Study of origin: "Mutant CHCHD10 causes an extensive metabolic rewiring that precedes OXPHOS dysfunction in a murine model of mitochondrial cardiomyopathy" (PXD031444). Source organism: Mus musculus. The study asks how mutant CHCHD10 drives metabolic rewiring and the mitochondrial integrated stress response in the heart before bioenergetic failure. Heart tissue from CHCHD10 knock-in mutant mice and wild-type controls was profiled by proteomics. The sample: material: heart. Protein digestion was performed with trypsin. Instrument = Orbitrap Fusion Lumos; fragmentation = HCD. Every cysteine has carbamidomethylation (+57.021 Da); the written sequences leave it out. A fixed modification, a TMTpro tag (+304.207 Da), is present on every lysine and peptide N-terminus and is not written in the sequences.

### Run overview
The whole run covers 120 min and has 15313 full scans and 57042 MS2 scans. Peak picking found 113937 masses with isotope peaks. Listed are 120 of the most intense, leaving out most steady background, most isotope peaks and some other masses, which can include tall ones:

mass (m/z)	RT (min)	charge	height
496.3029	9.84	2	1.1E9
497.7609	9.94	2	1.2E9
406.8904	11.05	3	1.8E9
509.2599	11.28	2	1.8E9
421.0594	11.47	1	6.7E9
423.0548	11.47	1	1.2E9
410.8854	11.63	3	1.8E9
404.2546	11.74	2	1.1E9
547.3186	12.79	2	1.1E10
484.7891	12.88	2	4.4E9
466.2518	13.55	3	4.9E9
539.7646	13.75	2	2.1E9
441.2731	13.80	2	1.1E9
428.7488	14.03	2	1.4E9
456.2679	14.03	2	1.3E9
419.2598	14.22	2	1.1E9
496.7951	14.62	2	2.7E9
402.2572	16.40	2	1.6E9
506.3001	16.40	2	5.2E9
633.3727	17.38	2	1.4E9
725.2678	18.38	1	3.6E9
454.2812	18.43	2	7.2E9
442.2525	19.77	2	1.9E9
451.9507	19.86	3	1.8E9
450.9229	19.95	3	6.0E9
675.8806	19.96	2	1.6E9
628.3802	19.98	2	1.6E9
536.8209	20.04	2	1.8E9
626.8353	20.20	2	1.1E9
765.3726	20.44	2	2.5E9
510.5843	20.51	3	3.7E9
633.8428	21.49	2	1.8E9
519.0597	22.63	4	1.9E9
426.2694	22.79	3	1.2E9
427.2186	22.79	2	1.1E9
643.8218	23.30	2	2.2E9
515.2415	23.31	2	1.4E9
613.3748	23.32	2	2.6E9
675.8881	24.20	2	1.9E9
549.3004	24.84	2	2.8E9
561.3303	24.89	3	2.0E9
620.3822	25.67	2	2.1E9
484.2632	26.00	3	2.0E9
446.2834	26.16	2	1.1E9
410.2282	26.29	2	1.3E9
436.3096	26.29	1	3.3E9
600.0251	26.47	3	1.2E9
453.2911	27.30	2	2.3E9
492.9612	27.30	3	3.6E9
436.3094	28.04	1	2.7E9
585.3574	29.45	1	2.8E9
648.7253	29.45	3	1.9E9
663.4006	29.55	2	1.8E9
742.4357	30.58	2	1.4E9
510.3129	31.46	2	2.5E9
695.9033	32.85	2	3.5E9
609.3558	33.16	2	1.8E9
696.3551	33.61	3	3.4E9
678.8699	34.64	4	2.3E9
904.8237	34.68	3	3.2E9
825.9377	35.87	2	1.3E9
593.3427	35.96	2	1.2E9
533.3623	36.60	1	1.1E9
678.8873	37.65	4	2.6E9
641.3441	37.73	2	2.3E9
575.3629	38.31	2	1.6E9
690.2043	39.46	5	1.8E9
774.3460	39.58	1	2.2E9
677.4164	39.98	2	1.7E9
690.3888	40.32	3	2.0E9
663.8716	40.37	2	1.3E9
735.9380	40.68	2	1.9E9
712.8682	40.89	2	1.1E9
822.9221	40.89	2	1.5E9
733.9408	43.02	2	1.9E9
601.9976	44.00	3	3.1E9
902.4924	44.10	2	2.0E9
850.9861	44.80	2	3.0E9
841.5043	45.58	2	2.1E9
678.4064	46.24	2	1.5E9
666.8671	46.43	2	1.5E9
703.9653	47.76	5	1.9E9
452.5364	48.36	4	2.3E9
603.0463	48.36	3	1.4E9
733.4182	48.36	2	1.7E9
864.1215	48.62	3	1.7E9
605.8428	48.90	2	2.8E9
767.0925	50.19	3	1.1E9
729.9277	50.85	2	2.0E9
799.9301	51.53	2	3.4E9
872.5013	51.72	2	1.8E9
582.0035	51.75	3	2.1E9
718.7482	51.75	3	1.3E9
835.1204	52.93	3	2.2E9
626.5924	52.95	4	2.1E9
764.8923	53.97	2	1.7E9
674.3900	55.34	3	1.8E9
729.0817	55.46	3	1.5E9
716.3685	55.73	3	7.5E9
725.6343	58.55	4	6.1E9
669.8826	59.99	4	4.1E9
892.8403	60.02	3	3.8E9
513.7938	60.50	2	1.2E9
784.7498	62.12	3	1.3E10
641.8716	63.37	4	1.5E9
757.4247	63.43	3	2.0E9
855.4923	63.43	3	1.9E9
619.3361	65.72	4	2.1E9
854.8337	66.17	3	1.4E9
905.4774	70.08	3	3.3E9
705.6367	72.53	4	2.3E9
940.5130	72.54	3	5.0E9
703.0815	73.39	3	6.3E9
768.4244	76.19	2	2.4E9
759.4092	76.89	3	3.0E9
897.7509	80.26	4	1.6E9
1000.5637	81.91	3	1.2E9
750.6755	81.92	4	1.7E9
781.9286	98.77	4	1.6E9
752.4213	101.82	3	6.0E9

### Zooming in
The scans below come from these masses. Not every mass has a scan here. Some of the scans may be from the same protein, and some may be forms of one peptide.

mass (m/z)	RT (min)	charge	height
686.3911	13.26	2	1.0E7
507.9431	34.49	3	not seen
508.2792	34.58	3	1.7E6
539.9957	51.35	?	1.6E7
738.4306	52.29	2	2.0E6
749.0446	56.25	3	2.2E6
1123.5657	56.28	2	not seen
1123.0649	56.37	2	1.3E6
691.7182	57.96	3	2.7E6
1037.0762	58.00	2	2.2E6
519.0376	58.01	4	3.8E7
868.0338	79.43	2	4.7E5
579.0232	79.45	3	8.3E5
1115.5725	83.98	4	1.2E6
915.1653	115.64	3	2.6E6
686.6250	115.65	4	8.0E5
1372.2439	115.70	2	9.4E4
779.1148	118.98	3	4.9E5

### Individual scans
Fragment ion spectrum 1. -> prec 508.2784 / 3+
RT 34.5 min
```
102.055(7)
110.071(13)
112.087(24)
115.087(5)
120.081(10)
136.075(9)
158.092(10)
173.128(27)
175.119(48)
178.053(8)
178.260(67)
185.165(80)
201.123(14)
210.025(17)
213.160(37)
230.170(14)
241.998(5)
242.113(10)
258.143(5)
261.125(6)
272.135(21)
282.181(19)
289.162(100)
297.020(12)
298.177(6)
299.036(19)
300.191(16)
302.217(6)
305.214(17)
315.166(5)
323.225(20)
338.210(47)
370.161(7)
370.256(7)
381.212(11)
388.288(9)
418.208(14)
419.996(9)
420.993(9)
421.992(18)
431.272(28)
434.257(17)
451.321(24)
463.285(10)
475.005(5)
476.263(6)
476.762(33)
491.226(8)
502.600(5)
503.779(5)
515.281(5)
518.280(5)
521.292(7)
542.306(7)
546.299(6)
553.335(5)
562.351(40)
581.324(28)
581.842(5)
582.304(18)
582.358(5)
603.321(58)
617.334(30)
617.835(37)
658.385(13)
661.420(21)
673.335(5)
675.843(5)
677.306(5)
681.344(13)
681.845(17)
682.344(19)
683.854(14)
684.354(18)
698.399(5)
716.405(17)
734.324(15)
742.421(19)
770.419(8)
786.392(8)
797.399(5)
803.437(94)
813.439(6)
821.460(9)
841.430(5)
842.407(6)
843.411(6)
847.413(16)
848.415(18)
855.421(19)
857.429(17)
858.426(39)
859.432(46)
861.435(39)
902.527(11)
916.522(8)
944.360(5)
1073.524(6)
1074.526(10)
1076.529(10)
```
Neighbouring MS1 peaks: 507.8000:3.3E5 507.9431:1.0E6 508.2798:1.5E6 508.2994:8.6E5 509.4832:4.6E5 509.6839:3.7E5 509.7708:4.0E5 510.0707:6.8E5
Matched peaks: 112.087 -> immonium R-NH3, 158.092 -> y1-NH3, 175.119 -> y1, 272.135 -> y2-NH3, 289.162 -> y2, 305.214 -> intact tag, 338.210 -> b3++, 617.334 -> b8++, 617.835 -> b8++ isotope, 658.385 -> b3-NH3, 677.306 -> y5, 734.324 -> y6, 847.413 -> y7, 848.415 -> y7 isotope
Candidates, best first: {"RVDIGCLDNR via the M+1 peak": 0.99}
Protein: FH1/FH2 domain-containing protein 3 (Fhod3, Q76LL6)

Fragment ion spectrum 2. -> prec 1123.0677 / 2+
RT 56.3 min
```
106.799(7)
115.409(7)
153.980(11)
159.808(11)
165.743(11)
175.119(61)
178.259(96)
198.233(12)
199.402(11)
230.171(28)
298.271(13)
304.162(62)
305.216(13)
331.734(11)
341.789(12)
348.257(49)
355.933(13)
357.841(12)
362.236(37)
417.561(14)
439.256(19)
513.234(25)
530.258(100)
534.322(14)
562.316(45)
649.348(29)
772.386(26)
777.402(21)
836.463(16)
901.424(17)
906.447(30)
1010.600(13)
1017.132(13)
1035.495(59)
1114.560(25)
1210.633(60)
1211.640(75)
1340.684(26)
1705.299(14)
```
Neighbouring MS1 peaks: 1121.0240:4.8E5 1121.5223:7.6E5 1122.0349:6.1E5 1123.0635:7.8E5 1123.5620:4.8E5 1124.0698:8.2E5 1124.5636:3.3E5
Matched peaks: 175.119 -> y1, 304.162 -> y2, 305.216 -> intact tag, 362.236 -> b1, 439.256 -> int EPVL, 513.234 -> y4-NH3, 530.258 -> y4, 534.322 -> a3, 562.316 -> b3, 649.348 -> b4, 772.386 -> y6, 777.402 -> b5, 901.424 -> y7, 906.447 -> b6, 1035.495 -> b7, 1210.633 -> y10, 1211.640 -> y10 isotope
Candidates, best first: {"GAESQEEPVLELEPEER": 0.99}
Protein: FH1/FH2 domain-containing protein 3 (Fhod3, Q76LL6)

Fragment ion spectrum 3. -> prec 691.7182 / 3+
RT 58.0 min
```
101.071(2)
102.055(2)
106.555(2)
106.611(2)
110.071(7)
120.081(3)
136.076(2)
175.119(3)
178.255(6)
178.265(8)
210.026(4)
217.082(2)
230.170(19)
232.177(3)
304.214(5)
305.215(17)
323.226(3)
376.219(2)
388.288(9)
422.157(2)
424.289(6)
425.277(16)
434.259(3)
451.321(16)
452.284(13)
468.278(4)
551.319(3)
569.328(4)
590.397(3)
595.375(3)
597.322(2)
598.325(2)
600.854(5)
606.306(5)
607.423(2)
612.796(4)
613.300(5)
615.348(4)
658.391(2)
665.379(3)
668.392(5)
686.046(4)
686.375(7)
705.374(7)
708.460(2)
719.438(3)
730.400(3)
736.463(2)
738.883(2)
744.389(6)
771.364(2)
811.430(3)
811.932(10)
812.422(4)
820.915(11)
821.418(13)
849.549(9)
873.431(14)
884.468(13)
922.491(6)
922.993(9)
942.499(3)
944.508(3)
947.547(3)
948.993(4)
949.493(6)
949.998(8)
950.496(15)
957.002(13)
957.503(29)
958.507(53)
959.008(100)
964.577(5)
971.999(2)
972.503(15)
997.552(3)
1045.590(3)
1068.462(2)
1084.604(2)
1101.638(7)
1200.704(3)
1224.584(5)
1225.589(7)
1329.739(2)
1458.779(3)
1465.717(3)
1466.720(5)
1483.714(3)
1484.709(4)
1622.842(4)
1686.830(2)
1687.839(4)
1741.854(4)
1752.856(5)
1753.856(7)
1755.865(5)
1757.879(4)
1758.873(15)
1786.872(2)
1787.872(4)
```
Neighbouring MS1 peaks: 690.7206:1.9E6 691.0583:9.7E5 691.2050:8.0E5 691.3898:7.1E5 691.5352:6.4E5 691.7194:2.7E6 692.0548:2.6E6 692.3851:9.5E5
Matched peaks: 102.055 -> immonium E, 110.071 -> immonium H, 120.081 -> immonium F, 136.076 -> immonium Y, 304.214 -> y2++, 305.215 -> intact tag, 422.157 -> int YEE, 424.289 -> a1, 425.277 -> y4++, 451.321 -> y1, 452.284 -> b1, 551.319 -> y6++, 590.397 -> y2-NH3, 600.854 -> y7++, 607.423 -> y2, 612.796 -> b7++, 613.300 -> b7++ isotope, 615.348 -> b2, 665.379 -> y8++, 686.046 -> parent-NH3+++, 686.375 -> parent-NH3+++ isotope, 719.438 -> y3-NH3, 736.463 -> y3, 744.389 -> b3, 811.430 -> y10++, 849.549 -> y4, 873.431 -> b4, 944.508 -> a5, 947.547 -> y5-NH3, 964.577 -> y5, 972.503 -> b5, 1084.604 -> y6-NH3, 1101.638 -> y6, 1200.704 -> y7, 1224.584 -> b7, 1225.589 -> b7 isotope, 1329.739 -> y8, 1458.779 -> y9, 1466.720 -> b9
Candidates, best first: {"FYEEVHDLERK": 0.99}
Protein: Nucleosome assembly protein 1-like 4 (Nap1l4, Q78ZA7) (or a close relative)

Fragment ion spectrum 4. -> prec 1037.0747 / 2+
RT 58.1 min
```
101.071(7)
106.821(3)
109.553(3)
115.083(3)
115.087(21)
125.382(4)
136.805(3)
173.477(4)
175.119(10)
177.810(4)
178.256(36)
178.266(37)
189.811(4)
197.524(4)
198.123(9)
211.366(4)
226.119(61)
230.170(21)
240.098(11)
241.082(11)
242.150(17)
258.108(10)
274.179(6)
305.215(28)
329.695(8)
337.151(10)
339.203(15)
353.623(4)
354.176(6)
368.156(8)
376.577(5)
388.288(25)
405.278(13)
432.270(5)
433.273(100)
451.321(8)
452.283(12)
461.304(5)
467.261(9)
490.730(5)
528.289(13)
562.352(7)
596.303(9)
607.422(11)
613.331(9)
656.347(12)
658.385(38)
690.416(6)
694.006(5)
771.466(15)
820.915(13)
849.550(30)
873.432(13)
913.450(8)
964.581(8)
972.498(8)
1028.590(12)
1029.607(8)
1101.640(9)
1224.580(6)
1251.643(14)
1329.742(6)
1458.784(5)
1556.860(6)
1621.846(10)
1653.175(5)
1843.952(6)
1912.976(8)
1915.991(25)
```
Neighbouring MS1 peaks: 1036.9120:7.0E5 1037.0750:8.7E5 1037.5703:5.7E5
Same neutral mass as scan 3, in a different charge state and at about the same time. Shared peaks include scan 3's b7, y1, y2, y4, y5, y6, y8 and y9.
Matched peaks: 305.215 -> intact tag, 451.321 -> y1, 452.283 -> b1, 607.422 -> y2, 849.550 -> y4, 873.432 -> b4, 964.581 -> y5, 972.498 -> b5, 1101.640 -> y6, 1224.580 -> b7, 1329.742 -> y8, 1458.784 -> y9, 1621.846 -> y10
Candidates, best first: {"FYEEVHDLERK": 0.90}
Protein: Nucleosome assembly protein 1-like 4 (Nap1l4, Q78ZA7) (or a close relative)

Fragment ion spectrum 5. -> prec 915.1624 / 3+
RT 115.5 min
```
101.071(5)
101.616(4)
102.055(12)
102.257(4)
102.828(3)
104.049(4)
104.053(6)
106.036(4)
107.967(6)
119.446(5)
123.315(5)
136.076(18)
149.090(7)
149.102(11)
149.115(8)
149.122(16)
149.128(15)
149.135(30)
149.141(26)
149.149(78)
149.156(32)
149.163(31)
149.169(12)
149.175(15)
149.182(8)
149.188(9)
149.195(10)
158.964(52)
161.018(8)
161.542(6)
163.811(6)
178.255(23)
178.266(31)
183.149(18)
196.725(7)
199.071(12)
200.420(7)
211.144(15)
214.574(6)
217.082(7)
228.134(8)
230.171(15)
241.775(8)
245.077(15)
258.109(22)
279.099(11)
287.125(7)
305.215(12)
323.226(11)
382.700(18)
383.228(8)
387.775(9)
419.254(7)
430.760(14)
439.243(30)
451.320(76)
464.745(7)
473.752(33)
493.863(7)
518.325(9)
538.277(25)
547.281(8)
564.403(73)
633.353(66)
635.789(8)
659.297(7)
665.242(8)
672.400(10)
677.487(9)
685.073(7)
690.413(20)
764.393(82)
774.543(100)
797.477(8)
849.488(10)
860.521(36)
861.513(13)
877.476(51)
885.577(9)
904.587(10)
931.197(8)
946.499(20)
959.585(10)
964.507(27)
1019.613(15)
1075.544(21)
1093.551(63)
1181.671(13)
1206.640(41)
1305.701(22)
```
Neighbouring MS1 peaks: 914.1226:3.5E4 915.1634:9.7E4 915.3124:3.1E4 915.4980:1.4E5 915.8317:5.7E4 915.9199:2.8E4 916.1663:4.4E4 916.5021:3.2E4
Matched peaks: 101.071 -> immonium Q, 102.055 -> immonium E, 104.053 -> immonium M, 136.076 -> immonium Y, 183.149 -> int PI-CO, 199.071 -> int SE-H2O, 211.144 -> int PI, 217.082 -> int SE, 228.134 -> int VQ, 245.077 -> int DE, 258.109 -> int QE, 279.099 -> int YD, 305.215 -> intact tag, 387.775 -> y4++, 419.254 -> b1, 451.320 -> y1, 518.325 -> b2, 564.403 -> y2, 633.353 -> b3, 677.487 -> y3, 764.393 -> b4, 774.543 -> y4, 877.476 -> b5, 885.577 -> y5-H2O, 946.499 -> b6-H2O, 964.507 -> b6, 1075.544 -> b7-H2O, 1093.551 -> b7, 1181.671 -> y7, 1206.640 -> b8, 1305.701 -> b9
Candidates, best first: {"NVDMLSELVQEYDEPILK": 0.99}
Protein: Nucleosome assembly protein 1-like 4 (Nap1l4, Q78ZA7)

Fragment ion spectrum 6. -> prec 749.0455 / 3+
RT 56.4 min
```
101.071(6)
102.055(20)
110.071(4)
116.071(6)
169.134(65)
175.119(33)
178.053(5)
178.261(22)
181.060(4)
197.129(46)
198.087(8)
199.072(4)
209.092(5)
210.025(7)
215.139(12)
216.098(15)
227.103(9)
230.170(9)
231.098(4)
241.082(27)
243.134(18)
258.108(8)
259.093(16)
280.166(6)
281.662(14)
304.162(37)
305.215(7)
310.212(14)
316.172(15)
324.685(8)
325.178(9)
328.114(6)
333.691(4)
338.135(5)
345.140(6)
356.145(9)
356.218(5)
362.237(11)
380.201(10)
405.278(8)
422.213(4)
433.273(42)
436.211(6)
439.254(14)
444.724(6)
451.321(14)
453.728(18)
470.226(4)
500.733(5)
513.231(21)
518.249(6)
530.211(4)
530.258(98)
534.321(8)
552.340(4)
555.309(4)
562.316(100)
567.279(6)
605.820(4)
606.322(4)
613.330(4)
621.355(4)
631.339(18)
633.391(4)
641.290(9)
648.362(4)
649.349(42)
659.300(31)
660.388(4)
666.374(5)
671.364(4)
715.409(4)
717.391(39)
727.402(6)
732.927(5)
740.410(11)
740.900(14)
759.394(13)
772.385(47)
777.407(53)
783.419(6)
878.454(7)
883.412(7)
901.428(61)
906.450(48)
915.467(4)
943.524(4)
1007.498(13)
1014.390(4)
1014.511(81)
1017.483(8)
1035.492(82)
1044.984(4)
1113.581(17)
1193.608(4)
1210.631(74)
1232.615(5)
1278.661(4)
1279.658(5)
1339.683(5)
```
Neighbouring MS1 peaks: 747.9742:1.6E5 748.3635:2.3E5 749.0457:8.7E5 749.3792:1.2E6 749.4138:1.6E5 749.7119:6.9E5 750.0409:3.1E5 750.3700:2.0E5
Same neutral mass as scan 2, at another charge and at about the same time. Shared peaks include that scan's b6, b7, y1, y2, y4, y6, y7 and y10.
Matched peaks: 101.071 -> immonium Q, 102.055 -> immonium E, 169.134 -> int PV-CO, 175.119 -> y1, 197.129 -> int PV, 198.087 -> int SQ-H2O, 209.092 -> int EP-H2O, 215.139 -> int LE-CO, 216.098 -> int SQ, 227.103 -> int EP, 231.098 -> int EE-CO, 241.082 -> int EE-H2O, 243.134 -> int LE, 258.108 -> int QE, 259.093 -> int EE, 304.162 -> y2, 305.215 -> intact tag, 310.212 -> int PVL, 338.135 -> int EEP-H2O, 345.140 -> int ESQ, 356.145 -> int EEP, 356.218 -> int LEL, 362.237 -> b1, 405.278 -> a2, 433.273 -> b2, 439.254 -> int EPVL, 513.231 -> y4-NH3, 530.258 -> y4, 534.321 -> a3, 552.340 -> int PVLEL, 562.316 -> b3, 605.820 -> y10++, 606.322 -> y10++ isotope, 621.355 -> a4, 631.339 -> b4-H2O, 641.290 -> y5-H2O, 649.349 -> b4, 659.300 -> y5, 759.394 -> b5-H2O, 772.385 -> y6, 777.407 -> b5, 878.454 -> a6, 883.412 -> y7-H2O, 901.428 -> y7, 906.450 -> b6, 1007.498 -> a7, 1014.511 -> y8, 1017.483 -> b7-H2O, 1035.492 -> b7, 1113.581 -> y9, 1193.608 -> y10-NH3, 1210.631 -> y10, 1339.683 -> y11
Candidates, best first: {"GAESQEEPVLELEPEER": 0.99}
Protein: FH1/FH2 domain-containing protein 3 (Fhod3, Q76LL6)

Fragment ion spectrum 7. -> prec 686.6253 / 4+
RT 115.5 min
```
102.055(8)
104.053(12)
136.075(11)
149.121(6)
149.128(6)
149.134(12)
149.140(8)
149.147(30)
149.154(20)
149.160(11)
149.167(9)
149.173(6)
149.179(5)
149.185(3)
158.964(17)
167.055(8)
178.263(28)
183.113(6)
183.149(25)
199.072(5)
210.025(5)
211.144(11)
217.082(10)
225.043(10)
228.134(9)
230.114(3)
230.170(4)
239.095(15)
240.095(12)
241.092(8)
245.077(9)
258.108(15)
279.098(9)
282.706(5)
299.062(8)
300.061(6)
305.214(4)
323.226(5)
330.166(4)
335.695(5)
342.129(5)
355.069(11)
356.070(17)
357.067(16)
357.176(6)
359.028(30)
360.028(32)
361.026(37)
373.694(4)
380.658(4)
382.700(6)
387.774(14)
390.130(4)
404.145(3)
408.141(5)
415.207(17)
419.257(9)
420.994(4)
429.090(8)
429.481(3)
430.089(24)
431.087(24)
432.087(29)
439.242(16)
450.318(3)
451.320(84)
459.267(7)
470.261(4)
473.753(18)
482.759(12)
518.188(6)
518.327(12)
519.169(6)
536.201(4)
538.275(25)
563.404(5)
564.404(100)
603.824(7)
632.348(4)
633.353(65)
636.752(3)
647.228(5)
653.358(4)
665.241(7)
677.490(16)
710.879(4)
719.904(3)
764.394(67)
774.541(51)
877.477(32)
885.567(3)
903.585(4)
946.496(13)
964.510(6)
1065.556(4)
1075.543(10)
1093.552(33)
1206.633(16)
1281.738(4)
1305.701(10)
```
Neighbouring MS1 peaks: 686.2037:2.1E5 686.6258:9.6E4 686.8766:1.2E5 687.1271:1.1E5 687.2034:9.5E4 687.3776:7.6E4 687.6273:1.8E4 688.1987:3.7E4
The same neutral mass as scan 5, at another charge and at about the same time. Recurring here: that scan's b7, b8, b9, y1, y2, y3, y4 and y4++.
Matched peaks: 102.055 -> immonium E, 104.053 -> immonium M, 136.075 -> immonium Y, 183.149 -> int PI-CO, 199.072 -> int SE-H2O, 211.144 -> int PI, 217.082 -> int SE, 228.134 -> int VQ, 230.114 -> int QE-CO, 245.077 -> int DE, 258.108 -> int QE, 279.098 -> int YD, 282.706 -> y2++, 305.214 -> intact tag, 330.166 -> int LSE, 342.129 -> int DEP, 357.176 -> int VQE, 387.774 -> y4++, 390.130 -> int EYD-H2O, 408.141 -> int EYD, 419.257 -> b1, 451.320 -> y1, 470.261 -> int ELVQ, 518.327 -> b2, 536.201 -> int QEYD, 564.404 -> y2, 633.353 -> b3, 677.490 -> y3, 710.879 -> y9-H2O++, 764.394 -> b4, 774.541 -> y4, 877.477 -> b5, 885.567 -> y5-H2O, 903.585 -> y5, 946.496 -> b6-H2O, 964.510 -> b6, 1065.556 -> a7, 1075.543 -> b7-H2O, 1093.552 -> b7, 1206.633 -> b8, 1305.701 -> b9
Candidates, best first: {"NVDMLSELVQEYDEPILK": 0.99}
Protein: Nucleosome assembly protein 1-like 4 (Nap1l4, Q78ZA7)

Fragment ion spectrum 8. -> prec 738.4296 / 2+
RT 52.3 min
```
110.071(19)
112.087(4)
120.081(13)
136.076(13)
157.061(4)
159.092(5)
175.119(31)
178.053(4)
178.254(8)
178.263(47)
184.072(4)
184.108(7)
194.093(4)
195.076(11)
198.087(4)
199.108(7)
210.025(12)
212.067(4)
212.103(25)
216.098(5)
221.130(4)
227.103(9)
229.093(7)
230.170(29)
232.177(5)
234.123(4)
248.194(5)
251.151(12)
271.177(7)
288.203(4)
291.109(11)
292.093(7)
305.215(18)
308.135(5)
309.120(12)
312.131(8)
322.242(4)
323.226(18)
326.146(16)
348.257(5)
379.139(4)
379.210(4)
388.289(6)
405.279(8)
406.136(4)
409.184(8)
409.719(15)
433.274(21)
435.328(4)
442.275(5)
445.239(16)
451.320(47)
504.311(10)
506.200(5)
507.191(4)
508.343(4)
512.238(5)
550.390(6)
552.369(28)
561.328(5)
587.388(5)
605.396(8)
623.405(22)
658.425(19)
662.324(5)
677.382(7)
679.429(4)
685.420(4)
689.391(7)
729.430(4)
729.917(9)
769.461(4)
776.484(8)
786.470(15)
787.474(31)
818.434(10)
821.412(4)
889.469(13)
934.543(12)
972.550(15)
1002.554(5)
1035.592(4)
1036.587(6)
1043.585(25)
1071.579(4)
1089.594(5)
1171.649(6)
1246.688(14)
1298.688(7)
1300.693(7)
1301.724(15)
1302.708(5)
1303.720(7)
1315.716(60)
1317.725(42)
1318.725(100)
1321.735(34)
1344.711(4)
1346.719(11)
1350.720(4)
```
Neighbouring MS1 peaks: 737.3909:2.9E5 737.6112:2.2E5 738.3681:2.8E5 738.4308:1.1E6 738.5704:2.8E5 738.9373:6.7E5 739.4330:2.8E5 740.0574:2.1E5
Matched peaks: 112.087 -> immonium R-NH3, 175.119 -> y1, 271.177 -> y2-NH3, 288.203 -> y2, 305.215 -> intact tag, 405.279 -> a1, 433.274 -> b1, 504.311 -> b2, 561.328 -> b3, 587.388 -> y5, 658.425 -> y6, 689.391 -> b4, 729.430 -> parent-H2O++, 729.917 -> parent-NH3++, 769.461 -> y7-H2O, 787.474 -> y7, 818.434 -> b5, 889.469 -> b6, 972.550 -> y9, 1002.554 -> b7, 1043.585 -> y10, 1071.579 -> b8-H2O, 1089.594 -> b8
Candidates, best first: {"QAGQEALSVLR": 0.99}
Protein: Methyltransferase HEMK2 (Hemk2, Q6SKR2)

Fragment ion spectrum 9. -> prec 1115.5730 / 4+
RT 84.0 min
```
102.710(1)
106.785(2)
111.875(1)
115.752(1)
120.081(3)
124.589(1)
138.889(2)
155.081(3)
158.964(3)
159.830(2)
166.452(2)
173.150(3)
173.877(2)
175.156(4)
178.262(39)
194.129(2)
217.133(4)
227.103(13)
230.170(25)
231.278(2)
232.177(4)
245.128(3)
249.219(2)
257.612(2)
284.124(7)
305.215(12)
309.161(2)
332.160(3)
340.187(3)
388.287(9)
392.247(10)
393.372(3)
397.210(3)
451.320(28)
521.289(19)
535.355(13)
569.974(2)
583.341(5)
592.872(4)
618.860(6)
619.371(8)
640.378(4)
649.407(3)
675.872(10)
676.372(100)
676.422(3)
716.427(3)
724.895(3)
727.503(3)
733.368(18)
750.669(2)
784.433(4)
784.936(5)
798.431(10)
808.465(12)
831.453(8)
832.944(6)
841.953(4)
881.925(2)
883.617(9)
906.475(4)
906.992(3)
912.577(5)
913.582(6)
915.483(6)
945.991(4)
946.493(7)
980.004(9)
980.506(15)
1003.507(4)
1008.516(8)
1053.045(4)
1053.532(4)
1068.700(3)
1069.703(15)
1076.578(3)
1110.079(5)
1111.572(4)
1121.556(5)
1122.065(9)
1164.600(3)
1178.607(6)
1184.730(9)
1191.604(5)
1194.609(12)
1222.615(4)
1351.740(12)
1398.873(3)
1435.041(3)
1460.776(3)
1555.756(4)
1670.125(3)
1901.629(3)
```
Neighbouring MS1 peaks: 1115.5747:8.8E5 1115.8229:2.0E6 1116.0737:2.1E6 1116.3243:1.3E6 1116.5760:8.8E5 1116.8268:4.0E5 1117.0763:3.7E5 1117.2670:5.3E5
Matched peaks: 120.081 -> immonium F, 155.081 -> int GP, 217.133 -> int PF-CO, 227.103 -> int EP, 245.128 -> int PF, 284.124 -> int ADP, 305.215 -> intact tag, 332.160 -> int PFS, 340.187 -> int PEI, 392.247 -> b1, 397.210 -> int GPEI, 451.320 -> y1, 521.289 -> b2, 535.355 -> y3++, 583.341 -> b5++, 592.872 -> y4++, 618.860 -> b6++, 619.371 -> int DKA, 649.407 -> y5++, 676.372 -> b7++, 716.427 -> int PDKA, 724.895 -> b8++, 733.368 -> b4, 798.431 -> b9++, 808.465 -> y8++, 831.453 -> int PDKAD, 832.944 -> b10-H2O++, 841.953 -> b10++, 883.617 -> y2, 906.475 -> b11-H2O++, 915.483 -> b11++, 945.991 -> y10++, 946.493 -> y10++ isotope, 980.004 -> b12++, 980.506 -> b12++ isotope, 1003.507 -> y11++, 1008.516 -> b13++, 1053.045 -> y12++, 1069.703 -> y3, 1121.556 -> b15++, 1122.065 -> b15++ isotope, 1184.730 -> y4, 1222.615 -> y15++, 1351.740 -> b7, 1398.873 -> y6
Candidates, best first: {"SEPDKADPFSFEGPEIVDCDGCTIDWKK": 0.99}
Protein: Nucleosome assembly protein 1-like 4 (Nap1l4, Q78ZA7)

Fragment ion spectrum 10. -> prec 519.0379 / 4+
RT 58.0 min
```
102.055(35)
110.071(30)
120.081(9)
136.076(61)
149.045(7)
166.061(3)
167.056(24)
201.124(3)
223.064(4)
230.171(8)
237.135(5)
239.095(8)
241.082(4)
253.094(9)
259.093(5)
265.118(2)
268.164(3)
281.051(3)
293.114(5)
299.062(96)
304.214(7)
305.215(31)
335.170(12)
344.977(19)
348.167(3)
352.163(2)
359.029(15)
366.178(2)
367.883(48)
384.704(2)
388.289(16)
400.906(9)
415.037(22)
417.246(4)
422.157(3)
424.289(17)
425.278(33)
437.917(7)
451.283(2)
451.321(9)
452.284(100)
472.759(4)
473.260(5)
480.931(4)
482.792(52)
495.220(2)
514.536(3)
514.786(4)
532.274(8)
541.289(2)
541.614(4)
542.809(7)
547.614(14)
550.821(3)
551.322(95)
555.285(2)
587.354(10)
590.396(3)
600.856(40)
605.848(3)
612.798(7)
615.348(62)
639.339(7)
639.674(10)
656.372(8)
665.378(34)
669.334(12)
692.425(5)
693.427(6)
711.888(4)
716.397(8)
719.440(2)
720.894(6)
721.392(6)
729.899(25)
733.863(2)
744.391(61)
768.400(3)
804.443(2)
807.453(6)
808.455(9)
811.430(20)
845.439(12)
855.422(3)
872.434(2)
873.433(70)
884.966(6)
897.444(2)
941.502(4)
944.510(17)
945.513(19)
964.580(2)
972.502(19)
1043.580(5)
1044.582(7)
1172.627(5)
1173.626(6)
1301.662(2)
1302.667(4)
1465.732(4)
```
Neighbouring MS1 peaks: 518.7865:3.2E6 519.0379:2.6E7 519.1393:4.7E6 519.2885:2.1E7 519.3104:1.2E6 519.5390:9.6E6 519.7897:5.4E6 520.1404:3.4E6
The same neutral mass as scan 3, in a different charge state and at about the same time. Recurring here: that scan's y1, y2++, y4++, y5, y6++, y7++, y8++ and y10++.
Matched peaks: 102.055 -> immonium E, 110.071 -> immonium H, 120.081 -> immonium F, 136.076 -> immonium Y, 237.135 -> int VH, 241.082 -> int EE-H2O, 253.094 -> int HD, 259.093 -> int EE, 265.118 -> int YE-CO, 293.114 -> int YE, 304.214 -> y2++, 305.215 -> intact tag, 348.167 -> int EVH-H2O, 352.163 -> int VHD, 366.178 -> int EVH, 367.883 -> y6+++, 400.906 -> y7+++, 422.157 -> int YEE, 424.289 -> a1, 425.278 -> y4++, 451.321 -> y1, 452.284 -> b1, 482.792 -> y5++, 495.220 -> int EEVH, 514.536 -> parent-H2O++++, 514.786 -> parent-NH3++++, 541.289 -> y10+++, 541.614 -> b10+++, 542.809 -> y6-NH3++, 551.322 -> y6++, 555.285 -> b6++, 587.354 -> a2, 590.396 -> y2-NH3, 600.856 -> y7++, 612.798 -> b7++, 615.348 -> b2, 656.372 -> y8-H2O++, 665.378 -> y8++, 669.334 -> b8++, 716.397 -> a3, 719.440 -> y3-NH3, 720.894 -> y9-H2O++, 721.392 -> y9-NH3++, 729.899 -> y9++, 733.863 -> b9++, 744.391 -> b3, 811.430 -> y10++, 845.439 -> a4, 855.422 -> b4-H2O, 873.433 -> b4, 944.510 -> a5, 945.513 -> a5 isotope, 964.580 -> y5, 972.502 -> b5
Candidates, best first: {"FYEEVHDLERK": 0.99}
Protein: Nucleosome assembly protein 1-like 4 (Nap1l4, Q78ZA7) (or a close relative)

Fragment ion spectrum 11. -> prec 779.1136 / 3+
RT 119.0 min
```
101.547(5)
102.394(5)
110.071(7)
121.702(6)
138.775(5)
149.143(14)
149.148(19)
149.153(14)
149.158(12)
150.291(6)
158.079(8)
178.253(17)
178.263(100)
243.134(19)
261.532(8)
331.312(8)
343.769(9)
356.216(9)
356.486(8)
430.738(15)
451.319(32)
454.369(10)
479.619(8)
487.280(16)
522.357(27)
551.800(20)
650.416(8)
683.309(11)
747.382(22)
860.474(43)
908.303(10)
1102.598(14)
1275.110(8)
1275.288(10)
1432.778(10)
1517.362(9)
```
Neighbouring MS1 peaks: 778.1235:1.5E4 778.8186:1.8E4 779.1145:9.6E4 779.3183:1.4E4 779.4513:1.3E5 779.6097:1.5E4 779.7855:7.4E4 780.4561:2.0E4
Matched peaks: 356.216 -> int ELL, 451.319 -> y1, 522.357 -> y2, 650.416 -> y3, 747.382 -> b4, 860.474 -> b5, 1102.598 -> b7
Candidates, best first: {"ESPELLELIEDLQAK": 0.90}
Protein: Something about silencing protein 10 (Utp3, Q9JI13)

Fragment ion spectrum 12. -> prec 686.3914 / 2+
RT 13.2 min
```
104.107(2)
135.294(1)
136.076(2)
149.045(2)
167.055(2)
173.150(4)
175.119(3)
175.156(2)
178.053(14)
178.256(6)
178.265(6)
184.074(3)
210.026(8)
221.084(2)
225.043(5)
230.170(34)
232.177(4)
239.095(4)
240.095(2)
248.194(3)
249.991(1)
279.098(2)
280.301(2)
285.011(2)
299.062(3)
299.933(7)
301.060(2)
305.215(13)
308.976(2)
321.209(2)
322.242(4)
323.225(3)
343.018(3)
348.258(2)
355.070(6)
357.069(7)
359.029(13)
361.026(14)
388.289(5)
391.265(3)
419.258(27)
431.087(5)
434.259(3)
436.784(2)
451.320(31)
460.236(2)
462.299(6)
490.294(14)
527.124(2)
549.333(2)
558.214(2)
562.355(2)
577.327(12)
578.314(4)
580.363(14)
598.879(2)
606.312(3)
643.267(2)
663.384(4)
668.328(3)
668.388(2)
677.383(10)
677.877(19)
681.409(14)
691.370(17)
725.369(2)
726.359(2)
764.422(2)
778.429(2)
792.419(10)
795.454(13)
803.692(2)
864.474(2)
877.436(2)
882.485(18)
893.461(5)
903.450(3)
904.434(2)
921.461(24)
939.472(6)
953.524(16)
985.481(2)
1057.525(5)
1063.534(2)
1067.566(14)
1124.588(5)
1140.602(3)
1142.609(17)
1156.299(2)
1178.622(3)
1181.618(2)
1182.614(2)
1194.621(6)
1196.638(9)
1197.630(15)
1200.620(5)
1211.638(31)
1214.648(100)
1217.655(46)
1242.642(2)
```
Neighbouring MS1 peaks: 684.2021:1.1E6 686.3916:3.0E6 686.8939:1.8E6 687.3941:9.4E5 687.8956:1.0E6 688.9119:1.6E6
Matched peaks: 305.215 -> intact tag, 391.265 -> a1, 419.258 -> b1, 451.320 -> y1, 462.299 -> a2, 490.294 -> b2, 549.333 -> a3, 562.355 -> y2-H2O, 577.327 -> b3, 580.363 -> y2, 677.383 -> parent-H2O++, 677.877 -> parent-NH3++, 681.409 -> y3, 691.370 -> b4, 764.422 -> a5, 778.429 -> y4-NH3, 792.419 -> b5, 795.454 -> y4, 864.474 -> y5-H2O, 882.485 -> y5, 893.461 -> a6, 903.450 -> b6-H2O, 904.434 -> b6-NH3, 921.461 -> b6, 953.524 -> y6
Candidates, best first: {"NASNTEK": 0.99}
Protein: Nucleosome assembly protein 1-like 4 (Nap1l4, Q78ZA7)

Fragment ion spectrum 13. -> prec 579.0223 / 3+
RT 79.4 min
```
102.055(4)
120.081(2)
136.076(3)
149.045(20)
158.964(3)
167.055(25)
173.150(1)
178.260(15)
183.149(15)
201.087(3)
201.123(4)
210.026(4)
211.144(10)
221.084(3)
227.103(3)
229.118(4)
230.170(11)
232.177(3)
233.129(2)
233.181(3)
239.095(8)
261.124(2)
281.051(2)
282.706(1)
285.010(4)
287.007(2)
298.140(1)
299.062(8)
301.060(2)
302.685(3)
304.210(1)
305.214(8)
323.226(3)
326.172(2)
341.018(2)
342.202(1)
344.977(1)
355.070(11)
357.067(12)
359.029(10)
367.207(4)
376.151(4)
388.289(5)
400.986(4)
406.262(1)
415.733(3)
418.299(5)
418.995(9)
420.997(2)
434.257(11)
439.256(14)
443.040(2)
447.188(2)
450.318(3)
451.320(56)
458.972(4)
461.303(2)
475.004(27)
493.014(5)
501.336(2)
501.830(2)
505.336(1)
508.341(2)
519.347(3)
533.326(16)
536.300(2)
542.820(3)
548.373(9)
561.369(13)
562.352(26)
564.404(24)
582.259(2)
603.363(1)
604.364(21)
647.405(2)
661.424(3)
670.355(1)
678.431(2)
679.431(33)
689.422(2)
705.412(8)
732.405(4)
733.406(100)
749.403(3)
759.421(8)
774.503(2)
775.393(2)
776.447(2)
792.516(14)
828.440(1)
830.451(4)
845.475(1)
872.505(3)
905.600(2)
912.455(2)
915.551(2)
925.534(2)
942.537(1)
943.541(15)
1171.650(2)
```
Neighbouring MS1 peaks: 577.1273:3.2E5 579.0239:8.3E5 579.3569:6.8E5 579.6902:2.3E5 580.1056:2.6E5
Matched peaks: 102.055 -> immonium E, 183.149 -> int PL-CO, 201.087 -> int AE, 201.123 -> int LD-CO, 211.144 -> int PL, 227.103 -> int EP, 229.118 -> int LD, 282.706 -> y2++, 298.140 -> int AEP, 305.214 -> intact tag, 342.202 -> int LLD, 406.262 -> a1, 434.257 -> b1, 439.256 -> int PLLD, 451.320 -> y1, 501.830 -> y6++, 505.336 -> a2, 533.326 -> b2, 564.404 -> y2, 604.364 -> b3, 661.424 -> y3-H2O, 679.431 -> y3, 705.412 -> a4, 733.406 -> b4, 774.503 -> y4-H2O, 792.516 -> y4, 830.451 -> b5, 905.600 -> y5, 915.551 -> a6, 925.534 -> b6-H2O, 943.541 -> b6, 1171.650 -> b8
Candidates, best first: {"EVAEPLLDLK": 0.99}
Protein: FH1/FH2 domain-containing protein 3 (Fhod3, Q76LL6)

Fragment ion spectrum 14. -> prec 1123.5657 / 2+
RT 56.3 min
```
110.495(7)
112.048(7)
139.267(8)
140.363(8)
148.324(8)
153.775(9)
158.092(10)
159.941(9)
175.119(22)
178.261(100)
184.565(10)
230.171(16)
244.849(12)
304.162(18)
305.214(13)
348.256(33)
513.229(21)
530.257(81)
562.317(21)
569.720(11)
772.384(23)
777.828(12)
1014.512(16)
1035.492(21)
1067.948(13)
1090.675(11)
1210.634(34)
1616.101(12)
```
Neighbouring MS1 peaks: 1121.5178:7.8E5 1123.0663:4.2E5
Matched peaks: 158.092 -> y1-NH3, 175.119 -> y1, 304.162 -> y2, 305.214 -> intact tag, 513.229 -> y4-NH3, 530.257 -> y4, 562.317 -> b3, 772.384 -> y6, 1014.512 -> y8, 1035.492 -> b7, 1210.634 -> y10
Candidates, best first: {"GAESQEEPVLELEPEER via the M+1 peak": 0.90}
Protein: FH1/FH2 domain-containing protein 3 (Fhod3, Q76LL6)

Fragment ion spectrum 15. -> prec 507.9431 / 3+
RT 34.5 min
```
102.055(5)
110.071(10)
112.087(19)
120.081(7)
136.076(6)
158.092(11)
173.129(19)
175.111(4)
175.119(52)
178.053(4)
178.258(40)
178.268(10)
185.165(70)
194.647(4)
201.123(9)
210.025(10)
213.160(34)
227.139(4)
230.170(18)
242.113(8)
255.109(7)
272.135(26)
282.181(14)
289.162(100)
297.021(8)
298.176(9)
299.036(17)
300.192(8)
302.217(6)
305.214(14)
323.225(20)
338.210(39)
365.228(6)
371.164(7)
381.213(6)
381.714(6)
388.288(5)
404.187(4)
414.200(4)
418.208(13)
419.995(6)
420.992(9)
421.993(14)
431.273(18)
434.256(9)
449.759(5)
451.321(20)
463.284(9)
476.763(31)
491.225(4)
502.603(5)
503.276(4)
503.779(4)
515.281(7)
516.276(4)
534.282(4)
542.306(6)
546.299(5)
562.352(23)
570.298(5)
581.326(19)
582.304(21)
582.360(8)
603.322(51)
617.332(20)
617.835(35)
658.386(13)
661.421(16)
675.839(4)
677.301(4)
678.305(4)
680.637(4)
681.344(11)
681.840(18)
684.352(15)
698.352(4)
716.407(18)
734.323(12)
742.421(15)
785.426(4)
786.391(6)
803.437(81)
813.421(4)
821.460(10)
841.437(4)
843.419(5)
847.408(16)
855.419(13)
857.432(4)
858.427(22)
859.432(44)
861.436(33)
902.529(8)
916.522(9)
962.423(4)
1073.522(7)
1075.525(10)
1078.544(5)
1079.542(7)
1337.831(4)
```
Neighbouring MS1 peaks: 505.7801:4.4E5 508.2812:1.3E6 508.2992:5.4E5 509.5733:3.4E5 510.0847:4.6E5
Matched peaks: 112.087 -> immonium R-NH3, 158.092 -> y1-NH3, 175.119 -> y1, 272.135 -> y2-NH3, 289.162 -> y2, 305.214 -> intact tag, 338.210 -> b3++, 404.187 -> y3, 503.276 -> b6++, 503.779 -> b6++ isotope, 617.332 -> b8++, 658.386 -> b3-NH3, 677.301 -> y5, 734.323 -> y6, 847.408 -> y7
Candidates, best first: {"RVDIGCLDNR": 0.99}
Protein: FH1/FH2 domain-containing protein 3 (Fhod3, Q76LL6)

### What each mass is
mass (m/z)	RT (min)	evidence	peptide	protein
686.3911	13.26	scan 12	NASNTEK	Nap1l4
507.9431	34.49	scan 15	RVDIGCLDNR	Fhod3
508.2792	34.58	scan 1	RVDIGCLDNR via the M+1 peak	Fhod3
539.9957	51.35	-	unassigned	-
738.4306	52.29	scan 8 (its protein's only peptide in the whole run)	QAGQEALSVLR	Hemk2 (rests on one peptide)
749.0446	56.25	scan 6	GAESQEEPVLELEPEER	Fhod3
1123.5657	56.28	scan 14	GAESQEEPVLELEPEER via the M+1 peak	Fhod3
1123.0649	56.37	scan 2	GAESQEEPVLELEPEER	Fhod3
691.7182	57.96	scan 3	FYEEVHDLERK	Nap1l4 (or a close relative)
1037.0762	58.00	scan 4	FYEEVHDLERK	Nap1l4 (or a close relative)
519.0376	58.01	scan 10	FYEEVHDLERK	Nap1l4 (or a close relative)
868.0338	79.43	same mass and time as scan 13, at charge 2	EVAEPLLDLK	Fhod3
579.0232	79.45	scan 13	EVAEPLLDLK	Fhod3
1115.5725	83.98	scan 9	SEPDKADPFSFEGPEIVDCDGCTIDWKK	Nap1l4
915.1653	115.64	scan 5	NVDMLSELVQEYDEPILK	Nap1l4
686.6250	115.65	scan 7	NVDMLSELVQEYDEPILK	Nap1l4
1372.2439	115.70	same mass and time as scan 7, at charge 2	NVDMLSELVQEYDEPILK	Nap1l4
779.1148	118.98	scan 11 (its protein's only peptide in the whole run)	ESPELLELIEDLQAK	Utp3 (rests on one peptide)

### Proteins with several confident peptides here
- Scans 1, 2, 6, 13, 14 and 15: 3 peptides of FH1/FH2 domain-containing protein 3 (Fhod3, Q76LL6). These scans cover residues 748-764, 891-900 and 1218-1227 of its 1578 residues.
- Scans 3, 4, 5, 7, 9, 10 and 12: 4 peptides of Nucleosome assembly protein 1-like 4 (Nap1l4, Q78ZA7). These scans cover residues 20-26, 84-94, 169-186 and 229-256 of its 375 residues. 1 of the peptides could also come from a close relative.